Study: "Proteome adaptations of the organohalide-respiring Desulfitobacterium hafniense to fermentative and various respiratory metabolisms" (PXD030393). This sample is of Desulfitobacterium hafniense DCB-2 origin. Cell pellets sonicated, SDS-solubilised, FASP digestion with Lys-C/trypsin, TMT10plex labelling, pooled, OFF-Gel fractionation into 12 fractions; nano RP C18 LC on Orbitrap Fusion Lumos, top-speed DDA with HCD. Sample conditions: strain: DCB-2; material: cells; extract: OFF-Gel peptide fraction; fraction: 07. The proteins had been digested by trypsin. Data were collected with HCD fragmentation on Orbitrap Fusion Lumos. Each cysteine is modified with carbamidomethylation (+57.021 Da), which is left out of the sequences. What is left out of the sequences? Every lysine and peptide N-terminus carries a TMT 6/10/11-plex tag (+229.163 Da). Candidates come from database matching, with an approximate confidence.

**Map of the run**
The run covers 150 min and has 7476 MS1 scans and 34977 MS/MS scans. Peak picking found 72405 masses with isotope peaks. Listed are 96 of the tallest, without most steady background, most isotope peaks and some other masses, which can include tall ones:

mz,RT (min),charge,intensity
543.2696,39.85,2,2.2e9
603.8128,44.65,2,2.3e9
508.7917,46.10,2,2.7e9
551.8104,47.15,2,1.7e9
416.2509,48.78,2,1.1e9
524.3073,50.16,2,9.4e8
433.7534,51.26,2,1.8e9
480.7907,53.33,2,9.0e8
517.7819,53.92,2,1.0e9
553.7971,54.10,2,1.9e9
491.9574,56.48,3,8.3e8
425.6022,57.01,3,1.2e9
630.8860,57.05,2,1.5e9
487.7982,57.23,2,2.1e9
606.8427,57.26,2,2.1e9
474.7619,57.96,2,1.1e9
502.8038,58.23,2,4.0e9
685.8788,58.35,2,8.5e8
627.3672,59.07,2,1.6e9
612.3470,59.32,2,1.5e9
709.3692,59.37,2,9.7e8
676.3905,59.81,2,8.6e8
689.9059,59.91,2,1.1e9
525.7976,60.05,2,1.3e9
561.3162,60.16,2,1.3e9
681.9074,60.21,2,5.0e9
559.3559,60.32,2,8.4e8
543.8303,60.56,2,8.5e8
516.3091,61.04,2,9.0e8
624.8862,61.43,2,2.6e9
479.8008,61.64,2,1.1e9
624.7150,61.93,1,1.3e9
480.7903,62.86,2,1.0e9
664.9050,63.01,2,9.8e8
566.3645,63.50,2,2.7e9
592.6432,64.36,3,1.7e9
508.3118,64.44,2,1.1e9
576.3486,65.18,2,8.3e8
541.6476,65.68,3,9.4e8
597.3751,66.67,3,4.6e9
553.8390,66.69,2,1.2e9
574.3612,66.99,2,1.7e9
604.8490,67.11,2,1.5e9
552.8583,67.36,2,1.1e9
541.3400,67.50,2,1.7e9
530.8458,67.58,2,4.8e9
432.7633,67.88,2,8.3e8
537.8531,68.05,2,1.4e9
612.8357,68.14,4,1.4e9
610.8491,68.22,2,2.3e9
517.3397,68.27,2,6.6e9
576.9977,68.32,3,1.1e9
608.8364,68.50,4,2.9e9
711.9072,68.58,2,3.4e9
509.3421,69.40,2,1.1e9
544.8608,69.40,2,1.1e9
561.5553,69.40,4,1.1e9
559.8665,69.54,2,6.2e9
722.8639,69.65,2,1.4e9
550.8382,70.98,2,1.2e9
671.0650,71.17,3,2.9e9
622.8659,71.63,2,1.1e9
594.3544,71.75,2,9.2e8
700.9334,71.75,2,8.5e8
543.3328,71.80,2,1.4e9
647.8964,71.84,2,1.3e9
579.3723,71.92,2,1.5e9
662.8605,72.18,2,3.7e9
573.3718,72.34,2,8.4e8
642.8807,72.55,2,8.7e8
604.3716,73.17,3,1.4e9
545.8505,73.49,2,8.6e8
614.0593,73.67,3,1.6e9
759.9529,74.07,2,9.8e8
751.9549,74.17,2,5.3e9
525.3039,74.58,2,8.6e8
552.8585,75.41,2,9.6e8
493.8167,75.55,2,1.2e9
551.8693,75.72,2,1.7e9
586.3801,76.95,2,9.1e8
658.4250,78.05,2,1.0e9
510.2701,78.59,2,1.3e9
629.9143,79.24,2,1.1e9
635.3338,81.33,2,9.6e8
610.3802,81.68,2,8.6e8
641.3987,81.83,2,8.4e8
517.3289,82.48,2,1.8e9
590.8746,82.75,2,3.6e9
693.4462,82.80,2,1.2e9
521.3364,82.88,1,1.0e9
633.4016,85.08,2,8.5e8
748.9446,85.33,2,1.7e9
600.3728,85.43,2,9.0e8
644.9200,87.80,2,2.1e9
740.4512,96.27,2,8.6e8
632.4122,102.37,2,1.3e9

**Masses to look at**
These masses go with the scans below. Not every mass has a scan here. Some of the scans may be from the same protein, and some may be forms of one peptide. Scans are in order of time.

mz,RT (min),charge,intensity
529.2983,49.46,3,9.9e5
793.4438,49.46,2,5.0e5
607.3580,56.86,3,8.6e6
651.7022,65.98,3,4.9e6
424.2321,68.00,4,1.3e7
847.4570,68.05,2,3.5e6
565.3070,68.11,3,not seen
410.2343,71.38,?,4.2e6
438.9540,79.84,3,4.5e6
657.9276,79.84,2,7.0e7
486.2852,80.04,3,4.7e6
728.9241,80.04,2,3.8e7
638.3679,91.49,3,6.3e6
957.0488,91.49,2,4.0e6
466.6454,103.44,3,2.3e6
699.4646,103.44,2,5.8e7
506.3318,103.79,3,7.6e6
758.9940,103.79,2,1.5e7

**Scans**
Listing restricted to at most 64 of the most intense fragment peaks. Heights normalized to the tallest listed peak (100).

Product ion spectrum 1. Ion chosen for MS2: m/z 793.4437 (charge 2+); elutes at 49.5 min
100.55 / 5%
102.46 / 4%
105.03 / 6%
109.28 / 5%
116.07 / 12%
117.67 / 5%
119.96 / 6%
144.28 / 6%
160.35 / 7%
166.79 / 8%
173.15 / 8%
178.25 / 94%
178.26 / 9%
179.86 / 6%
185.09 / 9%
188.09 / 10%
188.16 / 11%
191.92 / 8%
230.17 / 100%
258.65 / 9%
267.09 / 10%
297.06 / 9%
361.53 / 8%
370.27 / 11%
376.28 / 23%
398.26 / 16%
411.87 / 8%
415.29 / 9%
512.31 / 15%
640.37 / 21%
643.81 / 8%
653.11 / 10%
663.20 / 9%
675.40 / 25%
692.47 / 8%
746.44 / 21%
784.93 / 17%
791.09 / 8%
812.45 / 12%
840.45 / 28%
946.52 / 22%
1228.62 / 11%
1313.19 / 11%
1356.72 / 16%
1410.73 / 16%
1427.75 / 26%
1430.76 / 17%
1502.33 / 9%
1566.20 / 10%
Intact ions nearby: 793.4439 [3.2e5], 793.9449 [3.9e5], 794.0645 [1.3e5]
Top candidate: PANQAEAGNQK [confident, 99%]
Fragment matches: [(376.28, "y1 +K"), (675.40, "y4 +GNQ"), (746.44, "y5 +A"), (946.52, "y7 +AE"), (398.26, "b2 +PA"), (512.31, "b3 +N"), (640.37, "b4 +Q"), (840.45, "b6 +AE"), (370.27, "a2"), (812.45, "a6"), (784.93, "precursor-NH3²⁺"), (230.17, "cleaved tag")]

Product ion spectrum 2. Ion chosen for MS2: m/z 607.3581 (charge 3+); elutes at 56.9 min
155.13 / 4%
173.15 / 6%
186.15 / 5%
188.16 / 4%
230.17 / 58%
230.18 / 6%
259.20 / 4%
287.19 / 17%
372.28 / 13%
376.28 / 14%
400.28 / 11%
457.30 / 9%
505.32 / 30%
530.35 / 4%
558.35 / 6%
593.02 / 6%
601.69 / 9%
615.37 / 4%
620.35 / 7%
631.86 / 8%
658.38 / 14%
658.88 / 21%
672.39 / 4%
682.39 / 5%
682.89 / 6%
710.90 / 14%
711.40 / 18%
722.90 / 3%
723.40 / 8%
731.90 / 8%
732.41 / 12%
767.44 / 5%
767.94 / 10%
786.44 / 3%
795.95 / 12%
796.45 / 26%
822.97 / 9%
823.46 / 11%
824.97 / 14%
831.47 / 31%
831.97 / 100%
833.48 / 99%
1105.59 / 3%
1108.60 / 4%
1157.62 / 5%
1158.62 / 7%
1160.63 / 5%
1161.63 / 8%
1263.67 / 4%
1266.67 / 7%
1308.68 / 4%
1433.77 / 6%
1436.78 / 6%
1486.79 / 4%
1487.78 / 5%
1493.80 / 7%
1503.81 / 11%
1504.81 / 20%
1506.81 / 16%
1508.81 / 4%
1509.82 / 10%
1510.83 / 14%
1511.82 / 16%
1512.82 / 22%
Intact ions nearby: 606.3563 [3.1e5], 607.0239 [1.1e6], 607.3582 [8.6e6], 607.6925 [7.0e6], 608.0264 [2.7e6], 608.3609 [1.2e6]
Top candidate: GLGTGGGGGKDEK [confident, 99%]
Fragment matches: [(376.28, "y1 +K"), (505.32, "y2 +E"), (620.35, "y3 +D"), (631.86, "y9²⁺"), (682.39, "y10²⁺ +T"), (710.90, "y11²⁺ +G"), (767.44, "y12²⁺ +L"), (287.19, "b1 +G"), (400.28, "b2 +L"), (457.30, "b3 +G"), (558.35, "b4 +T"), (615.37, "b5 +G"), (672.39, "b6 +G"), (786.44, "b8 +GG"), (658.38, "b11²⁺ +GKD"), (722.90, "b12²⁺ +E"), (711.40, "b7-H2O"), (259.20, "a1"), (372.28, "a2"), (530.35, "a4"), (230.17, "cleaved tag"), (658.88, "b11²⁺ isotope"), (682.89, "y10²⁺ isotope")]

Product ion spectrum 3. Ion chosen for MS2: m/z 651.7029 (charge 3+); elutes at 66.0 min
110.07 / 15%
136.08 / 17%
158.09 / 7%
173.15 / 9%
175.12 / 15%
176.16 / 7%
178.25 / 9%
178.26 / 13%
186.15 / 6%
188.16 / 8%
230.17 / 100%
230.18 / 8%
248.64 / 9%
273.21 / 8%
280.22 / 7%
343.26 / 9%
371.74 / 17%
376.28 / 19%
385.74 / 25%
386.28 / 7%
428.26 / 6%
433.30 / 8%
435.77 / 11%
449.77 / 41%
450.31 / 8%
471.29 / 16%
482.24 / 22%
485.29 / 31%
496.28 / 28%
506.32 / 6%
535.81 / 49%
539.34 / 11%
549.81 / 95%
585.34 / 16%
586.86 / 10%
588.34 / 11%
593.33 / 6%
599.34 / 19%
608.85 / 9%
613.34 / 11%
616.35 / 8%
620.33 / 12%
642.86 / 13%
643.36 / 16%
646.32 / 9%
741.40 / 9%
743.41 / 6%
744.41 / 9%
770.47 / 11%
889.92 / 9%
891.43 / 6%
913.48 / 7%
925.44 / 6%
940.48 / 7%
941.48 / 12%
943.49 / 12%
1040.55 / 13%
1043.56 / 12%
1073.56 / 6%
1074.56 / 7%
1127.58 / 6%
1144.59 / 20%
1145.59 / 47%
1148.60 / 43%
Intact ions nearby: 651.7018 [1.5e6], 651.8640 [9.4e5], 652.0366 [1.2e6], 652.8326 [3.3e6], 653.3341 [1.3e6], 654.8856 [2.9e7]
Top candidate: KLAQESGIADSGYR [fairly confident, 90%]
Fragment matches: [(175.12, "y1 +R"), (482.24, "y4 +SGY"), (925.44, "y9"), (386.28, "b3²⁺ +KLA"), (450.31, "b4²⁺ +Q"), (586.86, "b7²⁺ +ESG"), (158.09, "y1-NH3"), (506.32, "b5-NH3²⁺"), (136.08, "Imm-Y"), (230.17, "cleaved tag")]

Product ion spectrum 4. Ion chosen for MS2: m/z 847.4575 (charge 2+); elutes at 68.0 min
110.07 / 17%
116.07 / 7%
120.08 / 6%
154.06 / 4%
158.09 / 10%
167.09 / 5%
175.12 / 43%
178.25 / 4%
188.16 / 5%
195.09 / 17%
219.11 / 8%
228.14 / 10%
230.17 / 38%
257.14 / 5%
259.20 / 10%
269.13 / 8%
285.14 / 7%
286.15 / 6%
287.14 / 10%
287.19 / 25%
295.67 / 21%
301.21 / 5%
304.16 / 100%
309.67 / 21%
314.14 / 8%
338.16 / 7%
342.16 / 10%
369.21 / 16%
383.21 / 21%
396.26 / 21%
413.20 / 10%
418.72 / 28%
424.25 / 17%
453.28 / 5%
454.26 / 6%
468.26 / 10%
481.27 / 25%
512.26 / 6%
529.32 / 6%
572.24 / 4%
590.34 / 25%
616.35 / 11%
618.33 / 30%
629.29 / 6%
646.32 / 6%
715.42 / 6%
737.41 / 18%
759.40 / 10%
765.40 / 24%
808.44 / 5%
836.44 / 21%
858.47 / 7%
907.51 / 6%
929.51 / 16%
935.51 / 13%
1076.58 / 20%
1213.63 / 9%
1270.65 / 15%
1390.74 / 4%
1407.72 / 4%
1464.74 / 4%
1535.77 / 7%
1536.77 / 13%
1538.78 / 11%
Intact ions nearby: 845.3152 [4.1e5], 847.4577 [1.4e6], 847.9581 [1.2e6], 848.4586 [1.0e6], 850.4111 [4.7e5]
Top candidate: GHGHFAVLNLDER [confident, 99%]
Fragment matches: [(175.12, "y1 +R"), (304.16, "y2 +E"), (646.32, "y5 +NLD"), (759.40, "y6 +L"), (858.47, "y7 +V"), (929.51, "y8 +A"), (1076.58, "y9 +F"), (1213.63, "y10 +H"), (1270.65, "y11 +G"), (1407.72, "y12 +H"), (287.19, "b1 +G"), (424.25, "b2 +H"), (481.27, "b3 +G"), (618.33, "b4 +H"), (765.40, "b5 +F"), (836.44, "b6 +A"), (418.72, "b6²⁺"), (935.51, "b7 +V"), (468.26, "b7²⁺"), (1390.74, "b11"), (158.09, "y1-NH3"), (286.15, "y2-H2O"), (287.14, "y2-NH3"), (629.29, "y5-NH3"), (259.20, "a1"), (396.26, "a2"), (453.28, "a3"), (590.34, "a4"), (737.41, "a5"), (808.44, "a6"), (907.51, "a7"), (167.09, "internal-HG-CO"), (195.09, "internal-HG"), (219.11, "internal-FA"), (228.14, "internal-LN"), (257.14, "internal-HF-CO"), (285.14, "internal-HF"), (342.16, "internal-GHF"), (413.20, "internal-GHFA"), (110.07, "Imm-H"), (120.08, "Imm-F"), (230.17, "cleaved tag")]

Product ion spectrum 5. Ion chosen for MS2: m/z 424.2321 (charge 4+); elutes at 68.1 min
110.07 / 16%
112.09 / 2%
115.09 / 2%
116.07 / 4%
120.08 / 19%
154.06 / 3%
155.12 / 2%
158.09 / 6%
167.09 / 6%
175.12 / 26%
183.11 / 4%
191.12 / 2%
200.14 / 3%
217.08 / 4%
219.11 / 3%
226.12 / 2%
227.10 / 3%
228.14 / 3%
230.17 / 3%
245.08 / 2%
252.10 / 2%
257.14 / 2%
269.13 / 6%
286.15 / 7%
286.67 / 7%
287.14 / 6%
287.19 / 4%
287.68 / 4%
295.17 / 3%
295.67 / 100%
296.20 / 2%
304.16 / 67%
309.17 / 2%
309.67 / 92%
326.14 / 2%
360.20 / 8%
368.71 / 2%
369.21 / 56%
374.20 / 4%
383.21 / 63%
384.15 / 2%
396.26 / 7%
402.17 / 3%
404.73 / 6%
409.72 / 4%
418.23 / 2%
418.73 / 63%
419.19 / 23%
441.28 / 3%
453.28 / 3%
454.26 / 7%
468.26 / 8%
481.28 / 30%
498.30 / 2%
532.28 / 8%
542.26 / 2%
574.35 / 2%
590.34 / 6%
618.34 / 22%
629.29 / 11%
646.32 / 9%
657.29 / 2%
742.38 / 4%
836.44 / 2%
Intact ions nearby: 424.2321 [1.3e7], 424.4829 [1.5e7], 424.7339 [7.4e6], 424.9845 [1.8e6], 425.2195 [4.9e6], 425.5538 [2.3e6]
Same neutral mass as scan 4, at another charge and at about the same time. The peaks in common include that scan's b3, b4, b6, b6²⁺, b7²⁺, y1, y2 and y5.
Top candidate: GHGHFAVLNLDER [confident, 99%]
Fragment matches: [(175.12, "y1 +R"), (304.16, "y2 +E"), (419.19, "y3 +D"), (532.28, "y4 +L"), (646.32, "y5 +N"), (287.19, "b1 +G"), (481.28, "b3 +HG"), (618.34, "b4 +H"), (309.67, "b4²⁺"), (383.21, "b5²⁺ +F"), (836.44, "b6 +A"), (418.73, "b6²⁺"), (468.26, "b7²⁺ +V"), (158.09, "y1-NH3"), (286.15, "y2-H2O"), (287.14, "y2-NH3"), (402.17, "y3-NH3"), (629.29, "y5-NH3"), (742.38, "y6-NH3"), (374.20, "b5-H2O²⁺"), (409.72, "b6-H2O²⁺"), (396.26, "a2"), (453.28, "a3"), (590.34, "a4"), (191.12, "internal-FA-CO"), (200.14, "internal-LN-CO"), (217.08, "internal-DE-CO"), (219.11, "internal-FA"), (228.14, "internal-LN"), (245.08, "internal-DE"), (110.07, "Imm-H"), (112.09, "Imm-R-NH3"), (120.08, "Imm-F"), (230.17, "cleaved tag")]

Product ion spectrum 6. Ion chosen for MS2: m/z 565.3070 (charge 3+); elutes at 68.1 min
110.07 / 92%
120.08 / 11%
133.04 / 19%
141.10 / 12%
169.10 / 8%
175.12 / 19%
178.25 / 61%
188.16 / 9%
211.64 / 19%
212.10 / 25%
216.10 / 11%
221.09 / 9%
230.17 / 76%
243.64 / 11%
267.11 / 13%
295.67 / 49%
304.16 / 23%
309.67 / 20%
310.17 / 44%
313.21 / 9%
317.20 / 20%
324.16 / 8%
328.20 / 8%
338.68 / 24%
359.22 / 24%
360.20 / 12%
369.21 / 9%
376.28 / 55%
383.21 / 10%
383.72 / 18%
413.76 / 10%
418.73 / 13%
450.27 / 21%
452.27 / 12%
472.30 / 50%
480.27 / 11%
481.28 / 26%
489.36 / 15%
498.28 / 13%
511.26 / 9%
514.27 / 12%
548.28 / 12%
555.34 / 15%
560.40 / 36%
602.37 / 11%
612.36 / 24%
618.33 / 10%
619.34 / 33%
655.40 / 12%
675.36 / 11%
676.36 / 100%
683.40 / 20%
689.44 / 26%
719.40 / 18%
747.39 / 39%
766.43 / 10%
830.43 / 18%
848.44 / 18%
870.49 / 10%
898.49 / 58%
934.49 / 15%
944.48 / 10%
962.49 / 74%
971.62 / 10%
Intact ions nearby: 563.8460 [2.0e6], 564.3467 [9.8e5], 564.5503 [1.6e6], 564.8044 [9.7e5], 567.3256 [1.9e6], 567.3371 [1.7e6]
Same neutral mass as scan 5, in a different charge state and at about the same time. The peaks in common include that scan's b3, b4, b4²⁺, b5²⁺, b6²⁺, y1 and y2.
Top candidate: GHGHFAVLNLDER [confident, 99%]
Fragment matches: [(175.12, "y1 +R"), (304.16, "y2 +E"), (481.28, "b3 +GHG"), (618.33, "b4 +H"), (309.67, "b4²⁺"), (383.21, "b5²⁺ +F"), (418.73, "b6²⁺ +A"), (514.27, "y4-H2O"), (747.39, "b5-H2O"), (110.07, "Imm-H"), (120.08, "Imm-F"), (230.17, "cleaved tag")]

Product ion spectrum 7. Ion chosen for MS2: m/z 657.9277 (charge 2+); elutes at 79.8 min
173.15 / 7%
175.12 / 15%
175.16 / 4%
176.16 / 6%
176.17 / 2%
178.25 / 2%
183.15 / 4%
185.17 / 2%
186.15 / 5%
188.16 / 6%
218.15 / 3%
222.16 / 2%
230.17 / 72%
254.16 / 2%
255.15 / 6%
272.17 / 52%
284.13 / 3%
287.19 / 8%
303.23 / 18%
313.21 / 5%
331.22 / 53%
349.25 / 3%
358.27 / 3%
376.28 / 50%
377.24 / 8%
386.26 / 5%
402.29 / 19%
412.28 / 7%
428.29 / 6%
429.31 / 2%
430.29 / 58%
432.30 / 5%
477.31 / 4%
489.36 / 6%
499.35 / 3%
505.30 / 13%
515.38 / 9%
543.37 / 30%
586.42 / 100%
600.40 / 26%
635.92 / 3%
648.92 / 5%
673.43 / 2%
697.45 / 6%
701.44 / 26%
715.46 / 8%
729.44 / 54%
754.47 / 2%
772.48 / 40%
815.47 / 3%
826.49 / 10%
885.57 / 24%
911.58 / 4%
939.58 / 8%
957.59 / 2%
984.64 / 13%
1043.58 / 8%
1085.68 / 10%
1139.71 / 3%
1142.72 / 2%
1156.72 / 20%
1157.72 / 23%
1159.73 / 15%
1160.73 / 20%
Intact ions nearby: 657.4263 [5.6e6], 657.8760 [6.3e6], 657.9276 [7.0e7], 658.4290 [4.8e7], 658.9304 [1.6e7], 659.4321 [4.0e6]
Top candidate: TVIGEPIK [confident, 99%]
Fragment matches: [(376.28, "y1 +K"), (489.36, "y2 +I"), (586.42, "y3 +P"), (715.46, "y4 +E"), (772.48, "y5 +G"), (885.57, "y6 +I"), (984.64, "y7 +V"), (331.22, "b1 +T"), (430.29, "b2 +V"), (543.37, "b3 +I"), (600.40, "b4 +G"), (729.44, "b5 +E"), (826.49, "b6 +P"), (939.58, "b7 +I"), (358.27, "y1-H2O"), (697.45, "y4-H2O"), (754.47, "y5-H2O"), (412.28, "b2-H2O"), (303.23, "a1"), (402.29, "a2"), (515.38, "a3"), (701.44, "a5"), (911.58, "a7"), (648.92, "precursor-H2O²⁺"), (284.13, "internal-GEP"), (230.17, "cleaved tag")]

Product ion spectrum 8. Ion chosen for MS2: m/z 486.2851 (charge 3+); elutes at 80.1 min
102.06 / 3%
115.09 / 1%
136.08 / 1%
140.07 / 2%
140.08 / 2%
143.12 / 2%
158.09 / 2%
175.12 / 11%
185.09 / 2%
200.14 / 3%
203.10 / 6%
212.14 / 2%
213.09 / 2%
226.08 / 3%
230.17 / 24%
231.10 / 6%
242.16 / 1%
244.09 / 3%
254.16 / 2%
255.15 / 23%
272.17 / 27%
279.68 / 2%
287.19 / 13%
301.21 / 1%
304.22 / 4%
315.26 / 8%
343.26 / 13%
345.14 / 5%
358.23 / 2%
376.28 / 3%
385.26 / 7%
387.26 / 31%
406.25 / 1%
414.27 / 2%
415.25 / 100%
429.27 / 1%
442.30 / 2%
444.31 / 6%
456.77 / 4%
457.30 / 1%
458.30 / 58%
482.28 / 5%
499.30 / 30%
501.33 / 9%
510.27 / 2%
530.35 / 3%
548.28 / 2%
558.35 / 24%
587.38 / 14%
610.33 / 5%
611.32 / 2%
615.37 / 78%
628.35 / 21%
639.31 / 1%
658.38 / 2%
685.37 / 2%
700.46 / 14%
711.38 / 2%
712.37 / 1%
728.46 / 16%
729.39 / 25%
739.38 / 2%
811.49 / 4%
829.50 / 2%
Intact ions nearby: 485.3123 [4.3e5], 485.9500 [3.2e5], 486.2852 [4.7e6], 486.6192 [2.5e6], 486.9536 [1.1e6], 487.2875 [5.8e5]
Top candidate: ITGGGLTENIPR [confident, 99%]
Fragment matches: [(175.12, "y1 +R"), (272.17, "y2 +P"), (385.26, "y3 +I"), (499.30, "y4 +N"), (628.35, "y5 +E"), (729.39, "y6 +T"), (343.26, "b1 +I"), (444.31, "b2 +T"), (501.33, "b3 +G"), (558.35, "b4 +G"), (615.37, "b5 +G"), (728.46, "b6 +L"), (829.50, "b7 +T"), (158.09, "y1-NH3"), (254.16, "y2-H2O"), (255.15, "y2-NH3"), (482.28, "y4-NH3"), (610.33, "y5-H2O"), (611.32, "y5-NH3"), (711.38, "y6-H2O"), (712.37, "y6-NH3"), (811.49, "b7-H2O"), (315.26, "a1"), (530.35, "a4"), (587.38, "a5"), (700.46, "a6"), (203.10, "internal-TE-CO"), (213.09, "internal-TE-H2O"), (226.08, "internal-EN-H2O"), (231.10, "internal-TE"), (244.09, "internal-EN"), (345.14, "internal-TEN"), (102.06, "Imm-E"), (230.17, "cleaved tag")]

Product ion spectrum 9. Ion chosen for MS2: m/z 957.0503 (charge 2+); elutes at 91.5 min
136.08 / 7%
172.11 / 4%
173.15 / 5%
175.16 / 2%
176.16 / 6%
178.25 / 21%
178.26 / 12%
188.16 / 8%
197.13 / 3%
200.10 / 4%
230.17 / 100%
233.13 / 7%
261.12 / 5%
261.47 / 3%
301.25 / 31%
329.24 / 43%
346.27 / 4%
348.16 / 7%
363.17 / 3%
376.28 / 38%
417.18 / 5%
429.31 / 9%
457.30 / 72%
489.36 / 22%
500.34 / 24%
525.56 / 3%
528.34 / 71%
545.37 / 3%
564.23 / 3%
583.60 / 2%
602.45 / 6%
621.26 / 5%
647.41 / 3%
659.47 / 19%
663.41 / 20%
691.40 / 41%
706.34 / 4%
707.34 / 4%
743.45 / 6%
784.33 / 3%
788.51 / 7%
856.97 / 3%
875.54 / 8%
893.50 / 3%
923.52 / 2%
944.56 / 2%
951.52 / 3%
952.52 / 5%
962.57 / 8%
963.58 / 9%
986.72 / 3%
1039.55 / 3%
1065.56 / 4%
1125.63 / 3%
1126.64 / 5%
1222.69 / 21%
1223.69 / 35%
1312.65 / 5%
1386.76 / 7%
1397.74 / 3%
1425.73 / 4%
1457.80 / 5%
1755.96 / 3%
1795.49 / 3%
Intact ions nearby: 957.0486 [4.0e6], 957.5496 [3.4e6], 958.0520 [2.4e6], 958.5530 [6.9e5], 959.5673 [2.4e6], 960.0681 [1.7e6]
Top candidate: VQAYPYSSEGLLK [confident, 99%]
Fragment matches: [(376.28, "y1 +K"), (489.36, "y2 +L"), (602.45, "y3 +L"), (659.47, "y4 +G"), (788.51, "y5 +E"), (875.54, "y6 +S"), (962.57, "y7 +S"), (1125.63, "y8 +Y"), (1222.69, "y9 +P"), (329.24, "b1 +V"), (457.30, "b2 +Q"), (528.34, "b3 +A"), (691.40, "b4 +Y"), (951.52, "b6 +PY"), (944.56, "y7-H2O"), (301.25, "a1"), (429.31, "a2"), (500.34, "a3"), (663.41, "a4"), (923.52, "a6"), (172.11, "internal-QA-CO"), (200.10, "internal-QA"), (233.13, "internal-YP-CO"), (261.12, "internal-YP"), (348.16, "internal-PYS"), (363.17, "internal-QAY"), (564.23, "internal-PYSSE"), (621.26, "internal-PYSSEG"), (136.08, "Imm-Y"), (230.17, "cleaved tag"), (963.58, "y7 isotope")]

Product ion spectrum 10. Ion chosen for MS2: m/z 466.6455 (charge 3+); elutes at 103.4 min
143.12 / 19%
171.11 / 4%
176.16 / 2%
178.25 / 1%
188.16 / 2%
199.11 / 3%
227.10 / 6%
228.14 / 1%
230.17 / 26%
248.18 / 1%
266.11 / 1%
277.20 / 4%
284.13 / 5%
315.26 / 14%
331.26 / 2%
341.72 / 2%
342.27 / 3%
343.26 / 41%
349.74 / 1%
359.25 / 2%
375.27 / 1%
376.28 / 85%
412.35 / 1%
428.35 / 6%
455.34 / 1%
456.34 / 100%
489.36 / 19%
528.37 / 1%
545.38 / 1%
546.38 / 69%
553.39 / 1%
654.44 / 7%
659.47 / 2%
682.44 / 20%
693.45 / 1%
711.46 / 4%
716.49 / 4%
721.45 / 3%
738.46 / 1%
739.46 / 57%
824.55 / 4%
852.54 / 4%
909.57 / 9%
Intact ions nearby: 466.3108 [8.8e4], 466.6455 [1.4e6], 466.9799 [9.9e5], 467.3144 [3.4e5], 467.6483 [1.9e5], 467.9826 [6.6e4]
Top candidate: ILPEGLGIK [confident, 99%]
Fragment matches: [(376.28, "y1 +K"), (489.36, "y2 +I"), (546.38, "y3 +G"), (659.47, "y4 +L"), (716.49, "y5 +G"), (343.26, "b1 +I"), (456.34, "b2 +L"), (553.39, "b3 +P"), (682.44, "b4 +E"), (739.46, "b5 +G"), (852.54, "b6 +L"), (909.57, "b7 +G"), (359.25, "y1-NH3"), (528.37, "y3-H2O"), (721.45, "b5-H2O"), (315.26, "a1"), (428.35, "a2"), (654.44, "a4"), (711.46, "a5"), (824.55, "a6"), (143.12, "internal-GL-CO"), (171.11, "internal-GL"), (199.11, "internal-PE-CO"), (227.10, "internal-PE"), (228.14, "internal-GLG"), (266.11, "internal-PEG-H2O"), (284.13, "internal-PEG"), (230.17, "cleaved tag")]

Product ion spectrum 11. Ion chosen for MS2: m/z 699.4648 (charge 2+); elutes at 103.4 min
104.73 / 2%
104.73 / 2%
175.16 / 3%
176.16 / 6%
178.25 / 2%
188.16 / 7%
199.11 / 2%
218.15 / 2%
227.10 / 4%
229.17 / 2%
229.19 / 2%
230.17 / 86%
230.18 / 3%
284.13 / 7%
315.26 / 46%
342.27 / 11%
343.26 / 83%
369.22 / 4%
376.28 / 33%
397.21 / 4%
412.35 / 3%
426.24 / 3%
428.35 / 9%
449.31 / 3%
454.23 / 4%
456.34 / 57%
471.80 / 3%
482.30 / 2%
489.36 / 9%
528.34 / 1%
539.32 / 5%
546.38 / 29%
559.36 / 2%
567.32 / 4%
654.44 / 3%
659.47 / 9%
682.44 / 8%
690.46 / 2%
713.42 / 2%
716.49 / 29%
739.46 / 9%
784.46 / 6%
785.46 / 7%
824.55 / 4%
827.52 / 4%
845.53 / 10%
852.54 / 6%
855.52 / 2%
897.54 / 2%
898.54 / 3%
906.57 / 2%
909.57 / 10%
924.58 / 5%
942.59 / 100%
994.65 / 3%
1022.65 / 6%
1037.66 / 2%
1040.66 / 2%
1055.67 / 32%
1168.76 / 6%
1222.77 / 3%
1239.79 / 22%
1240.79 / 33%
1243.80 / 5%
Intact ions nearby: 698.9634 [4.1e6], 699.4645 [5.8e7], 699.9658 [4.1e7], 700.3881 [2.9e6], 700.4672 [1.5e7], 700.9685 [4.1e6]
The same neutral mass as scan 10, in a different charge state and at about the same time. Shared peaks include scan 10's b5, b6, b7, y1, y2, y3, y4 and y5.
Top candidate: ILPEGLGIK [confident, 99%]
Fragment matches: [(376.28, "y1 +K"), (489.36, "y2 +I"), (546.38, "y3 +G"), (659.47, "y4 +L"), (716.49, "y5 +G"), (845.53, "y6 +E"), (942.59, "y7 +P"), (471.80, "y7²⁺"), (1055.67, "y8 +L"), (528.34, "y8²⁺"), (343.26, "b1 +I"), (456.34, "b2 +L"), (682.44, "b4 +PE"), (739.46, "b5 +G"), (852.54, "b6 +L"), (909.57, "b7 +G"), (1022.65, "b8 +I"), (827.52, "y6-H2O"), (924.58, "y7-H2O"), (1037.66, "y8-H2O"), (315.26, "a1"), (428.35, "a2"), (654.44, "a4"), (824.55, "a6"), (994.65, "a8"), (690.46, "precursor-H2O²⁺"), (199.11, "internal-PE-CO"), (227.10, "internal-PE"), (284.13, "internal-PEG"), (397.21, "internal-LPEG"), (454.23, "internal-PEGLG"), (567.32, "internal-PEGLGI"), (230.17, "cleaved tag")]

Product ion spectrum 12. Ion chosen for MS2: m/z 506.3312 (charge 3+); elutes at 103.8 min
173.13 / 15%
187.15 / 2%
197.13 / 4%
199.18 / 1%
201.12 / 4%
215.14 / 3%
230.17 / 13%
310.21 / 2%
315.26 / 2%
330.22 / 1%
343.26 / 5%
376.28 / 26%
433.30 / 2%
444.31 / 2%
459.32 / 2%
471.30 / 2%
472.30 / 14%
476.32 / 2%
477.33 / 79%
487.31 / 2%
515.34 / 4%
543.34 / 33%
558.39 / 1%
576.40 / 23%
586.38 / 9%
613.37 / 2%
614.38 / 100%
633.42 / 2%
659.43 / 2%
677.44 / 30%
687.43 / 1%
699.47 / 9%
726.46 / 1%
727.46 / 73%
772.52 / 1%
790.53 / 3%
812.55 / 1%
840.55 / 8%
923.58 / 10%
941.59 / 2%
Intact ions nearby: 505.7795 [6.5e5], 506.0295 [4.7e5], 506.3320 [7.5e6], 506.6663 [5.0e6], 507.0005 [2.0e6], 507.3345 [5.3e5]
Top candidate: LEAALITVTK [confident, 99%]
Fragment matches: [(376.28, "y1 +K"), (477.33, "y2 +T"), (576.40, "y3 +V"), (677.44, "y4 +T"), (790.53, "y5 +I"), (343.26, "b1 +L"), (472.30, "b2 +E"), (543.34, "b3 +A"), (614.38, "b4 +A"), (727.46, "b5 +L"), (840.55, "b6 +I"), (941.59, "b7 +T"), (459.32, "y2-H2O"), (558.39, "y3-H2O"), (659.43, "y4-H2O"), (330.22, "y4-H2O²⁺"), (772.52, "y5-H2O"), (923.58, "b7-H2O"), (315.26, "a1"), (444.31, "a2"), (515.34, "a3"), (586.38, "a4"), (699.47, "a5"), (812.55, "a6"), (173.13, "internal-TV-CO"), (187.15, "internal-IT-CO"), (197.13, "internal-IT-H2O"), (201.12, "internal-TV"), (215.14, "internal-IT"), (230.17, "cleaved tag")]

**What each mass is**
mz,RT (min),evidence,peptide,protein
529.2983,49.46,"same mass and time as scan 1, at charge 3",PANQAEAGNQK,cysS
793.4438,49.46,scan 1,PANQAEAGNQK,cysS
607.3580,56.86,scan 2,GLGTGGGGGKDEK,Sporulation protein YtfJ (B8FY84)
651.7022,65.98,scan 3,KLAQESGIADSGYR,Histidine triad (HIT) protein (B8FUM8)
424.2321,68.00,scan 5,GHGHFAVLNLDER,Xanthine dehydrogenase (B8G0A0)
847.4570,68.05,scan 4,GHGHFAVLNLDER,Xanthine dehydrogenase (B8G0A0)
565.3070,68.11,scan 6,GHGHFAVLNLDER,Xanthine dehydrogenase (B8G0A0)
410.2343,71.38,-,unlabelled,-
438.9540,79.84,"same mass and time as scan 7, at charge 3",TVIGEPIK,Sporulation protein YtfJ (B8FY84)
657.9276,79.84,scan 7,TVIGEPIK,Sporulation protein YtfJ (B8FY84)
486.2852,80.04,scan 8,ITGGGLTENIPR,purM
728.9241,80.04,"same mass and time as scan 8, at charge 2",ITGGGLTENIPR,purM
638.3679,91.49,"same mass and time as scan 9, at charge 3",VQAYPYSSEGLLK,cysS
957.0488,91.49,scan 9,VQAYPYSSEGLLK,cysS
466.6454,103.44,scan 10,ILPEGLGIK,purM
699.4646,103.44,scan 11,ILPEGLGIK,purM
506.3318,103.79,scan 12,LEAALITVTK,Xanthine dehydrogenase (B8G0A0)
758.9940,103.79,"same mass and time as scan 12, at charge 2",LEAALITVTK,Xanthine dehydrogenase (B8G0A0)

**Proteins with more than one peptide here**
- Scans 1 and 9: 2 peptides of Cysteine--tRNA ligase (cysS, B8G1U2). These scans cover residues 386-398 and 417-427 of its 477 residues.
- Scans 2 and 7: 2 peptides of Sporulation protein YtfJ (Dhaf_0908, B8FY84). These scans cover residues 24-31 and 46-58 of its 119 residues.
- Scans 4, 5, 6 and 12: 2 peptides of Xanthine dehydrogenase (Dhaf_3138, B8G0A0). These scans cover residues 17-26 and 175-187 of its 398 residues.
- Scans 8, 10 and 11: 2 peptides of Phosphoribosylformylglycinamidine cyclo-ligase (purM, B8FP03). These scans cover residues 244-264 of its 339 residues.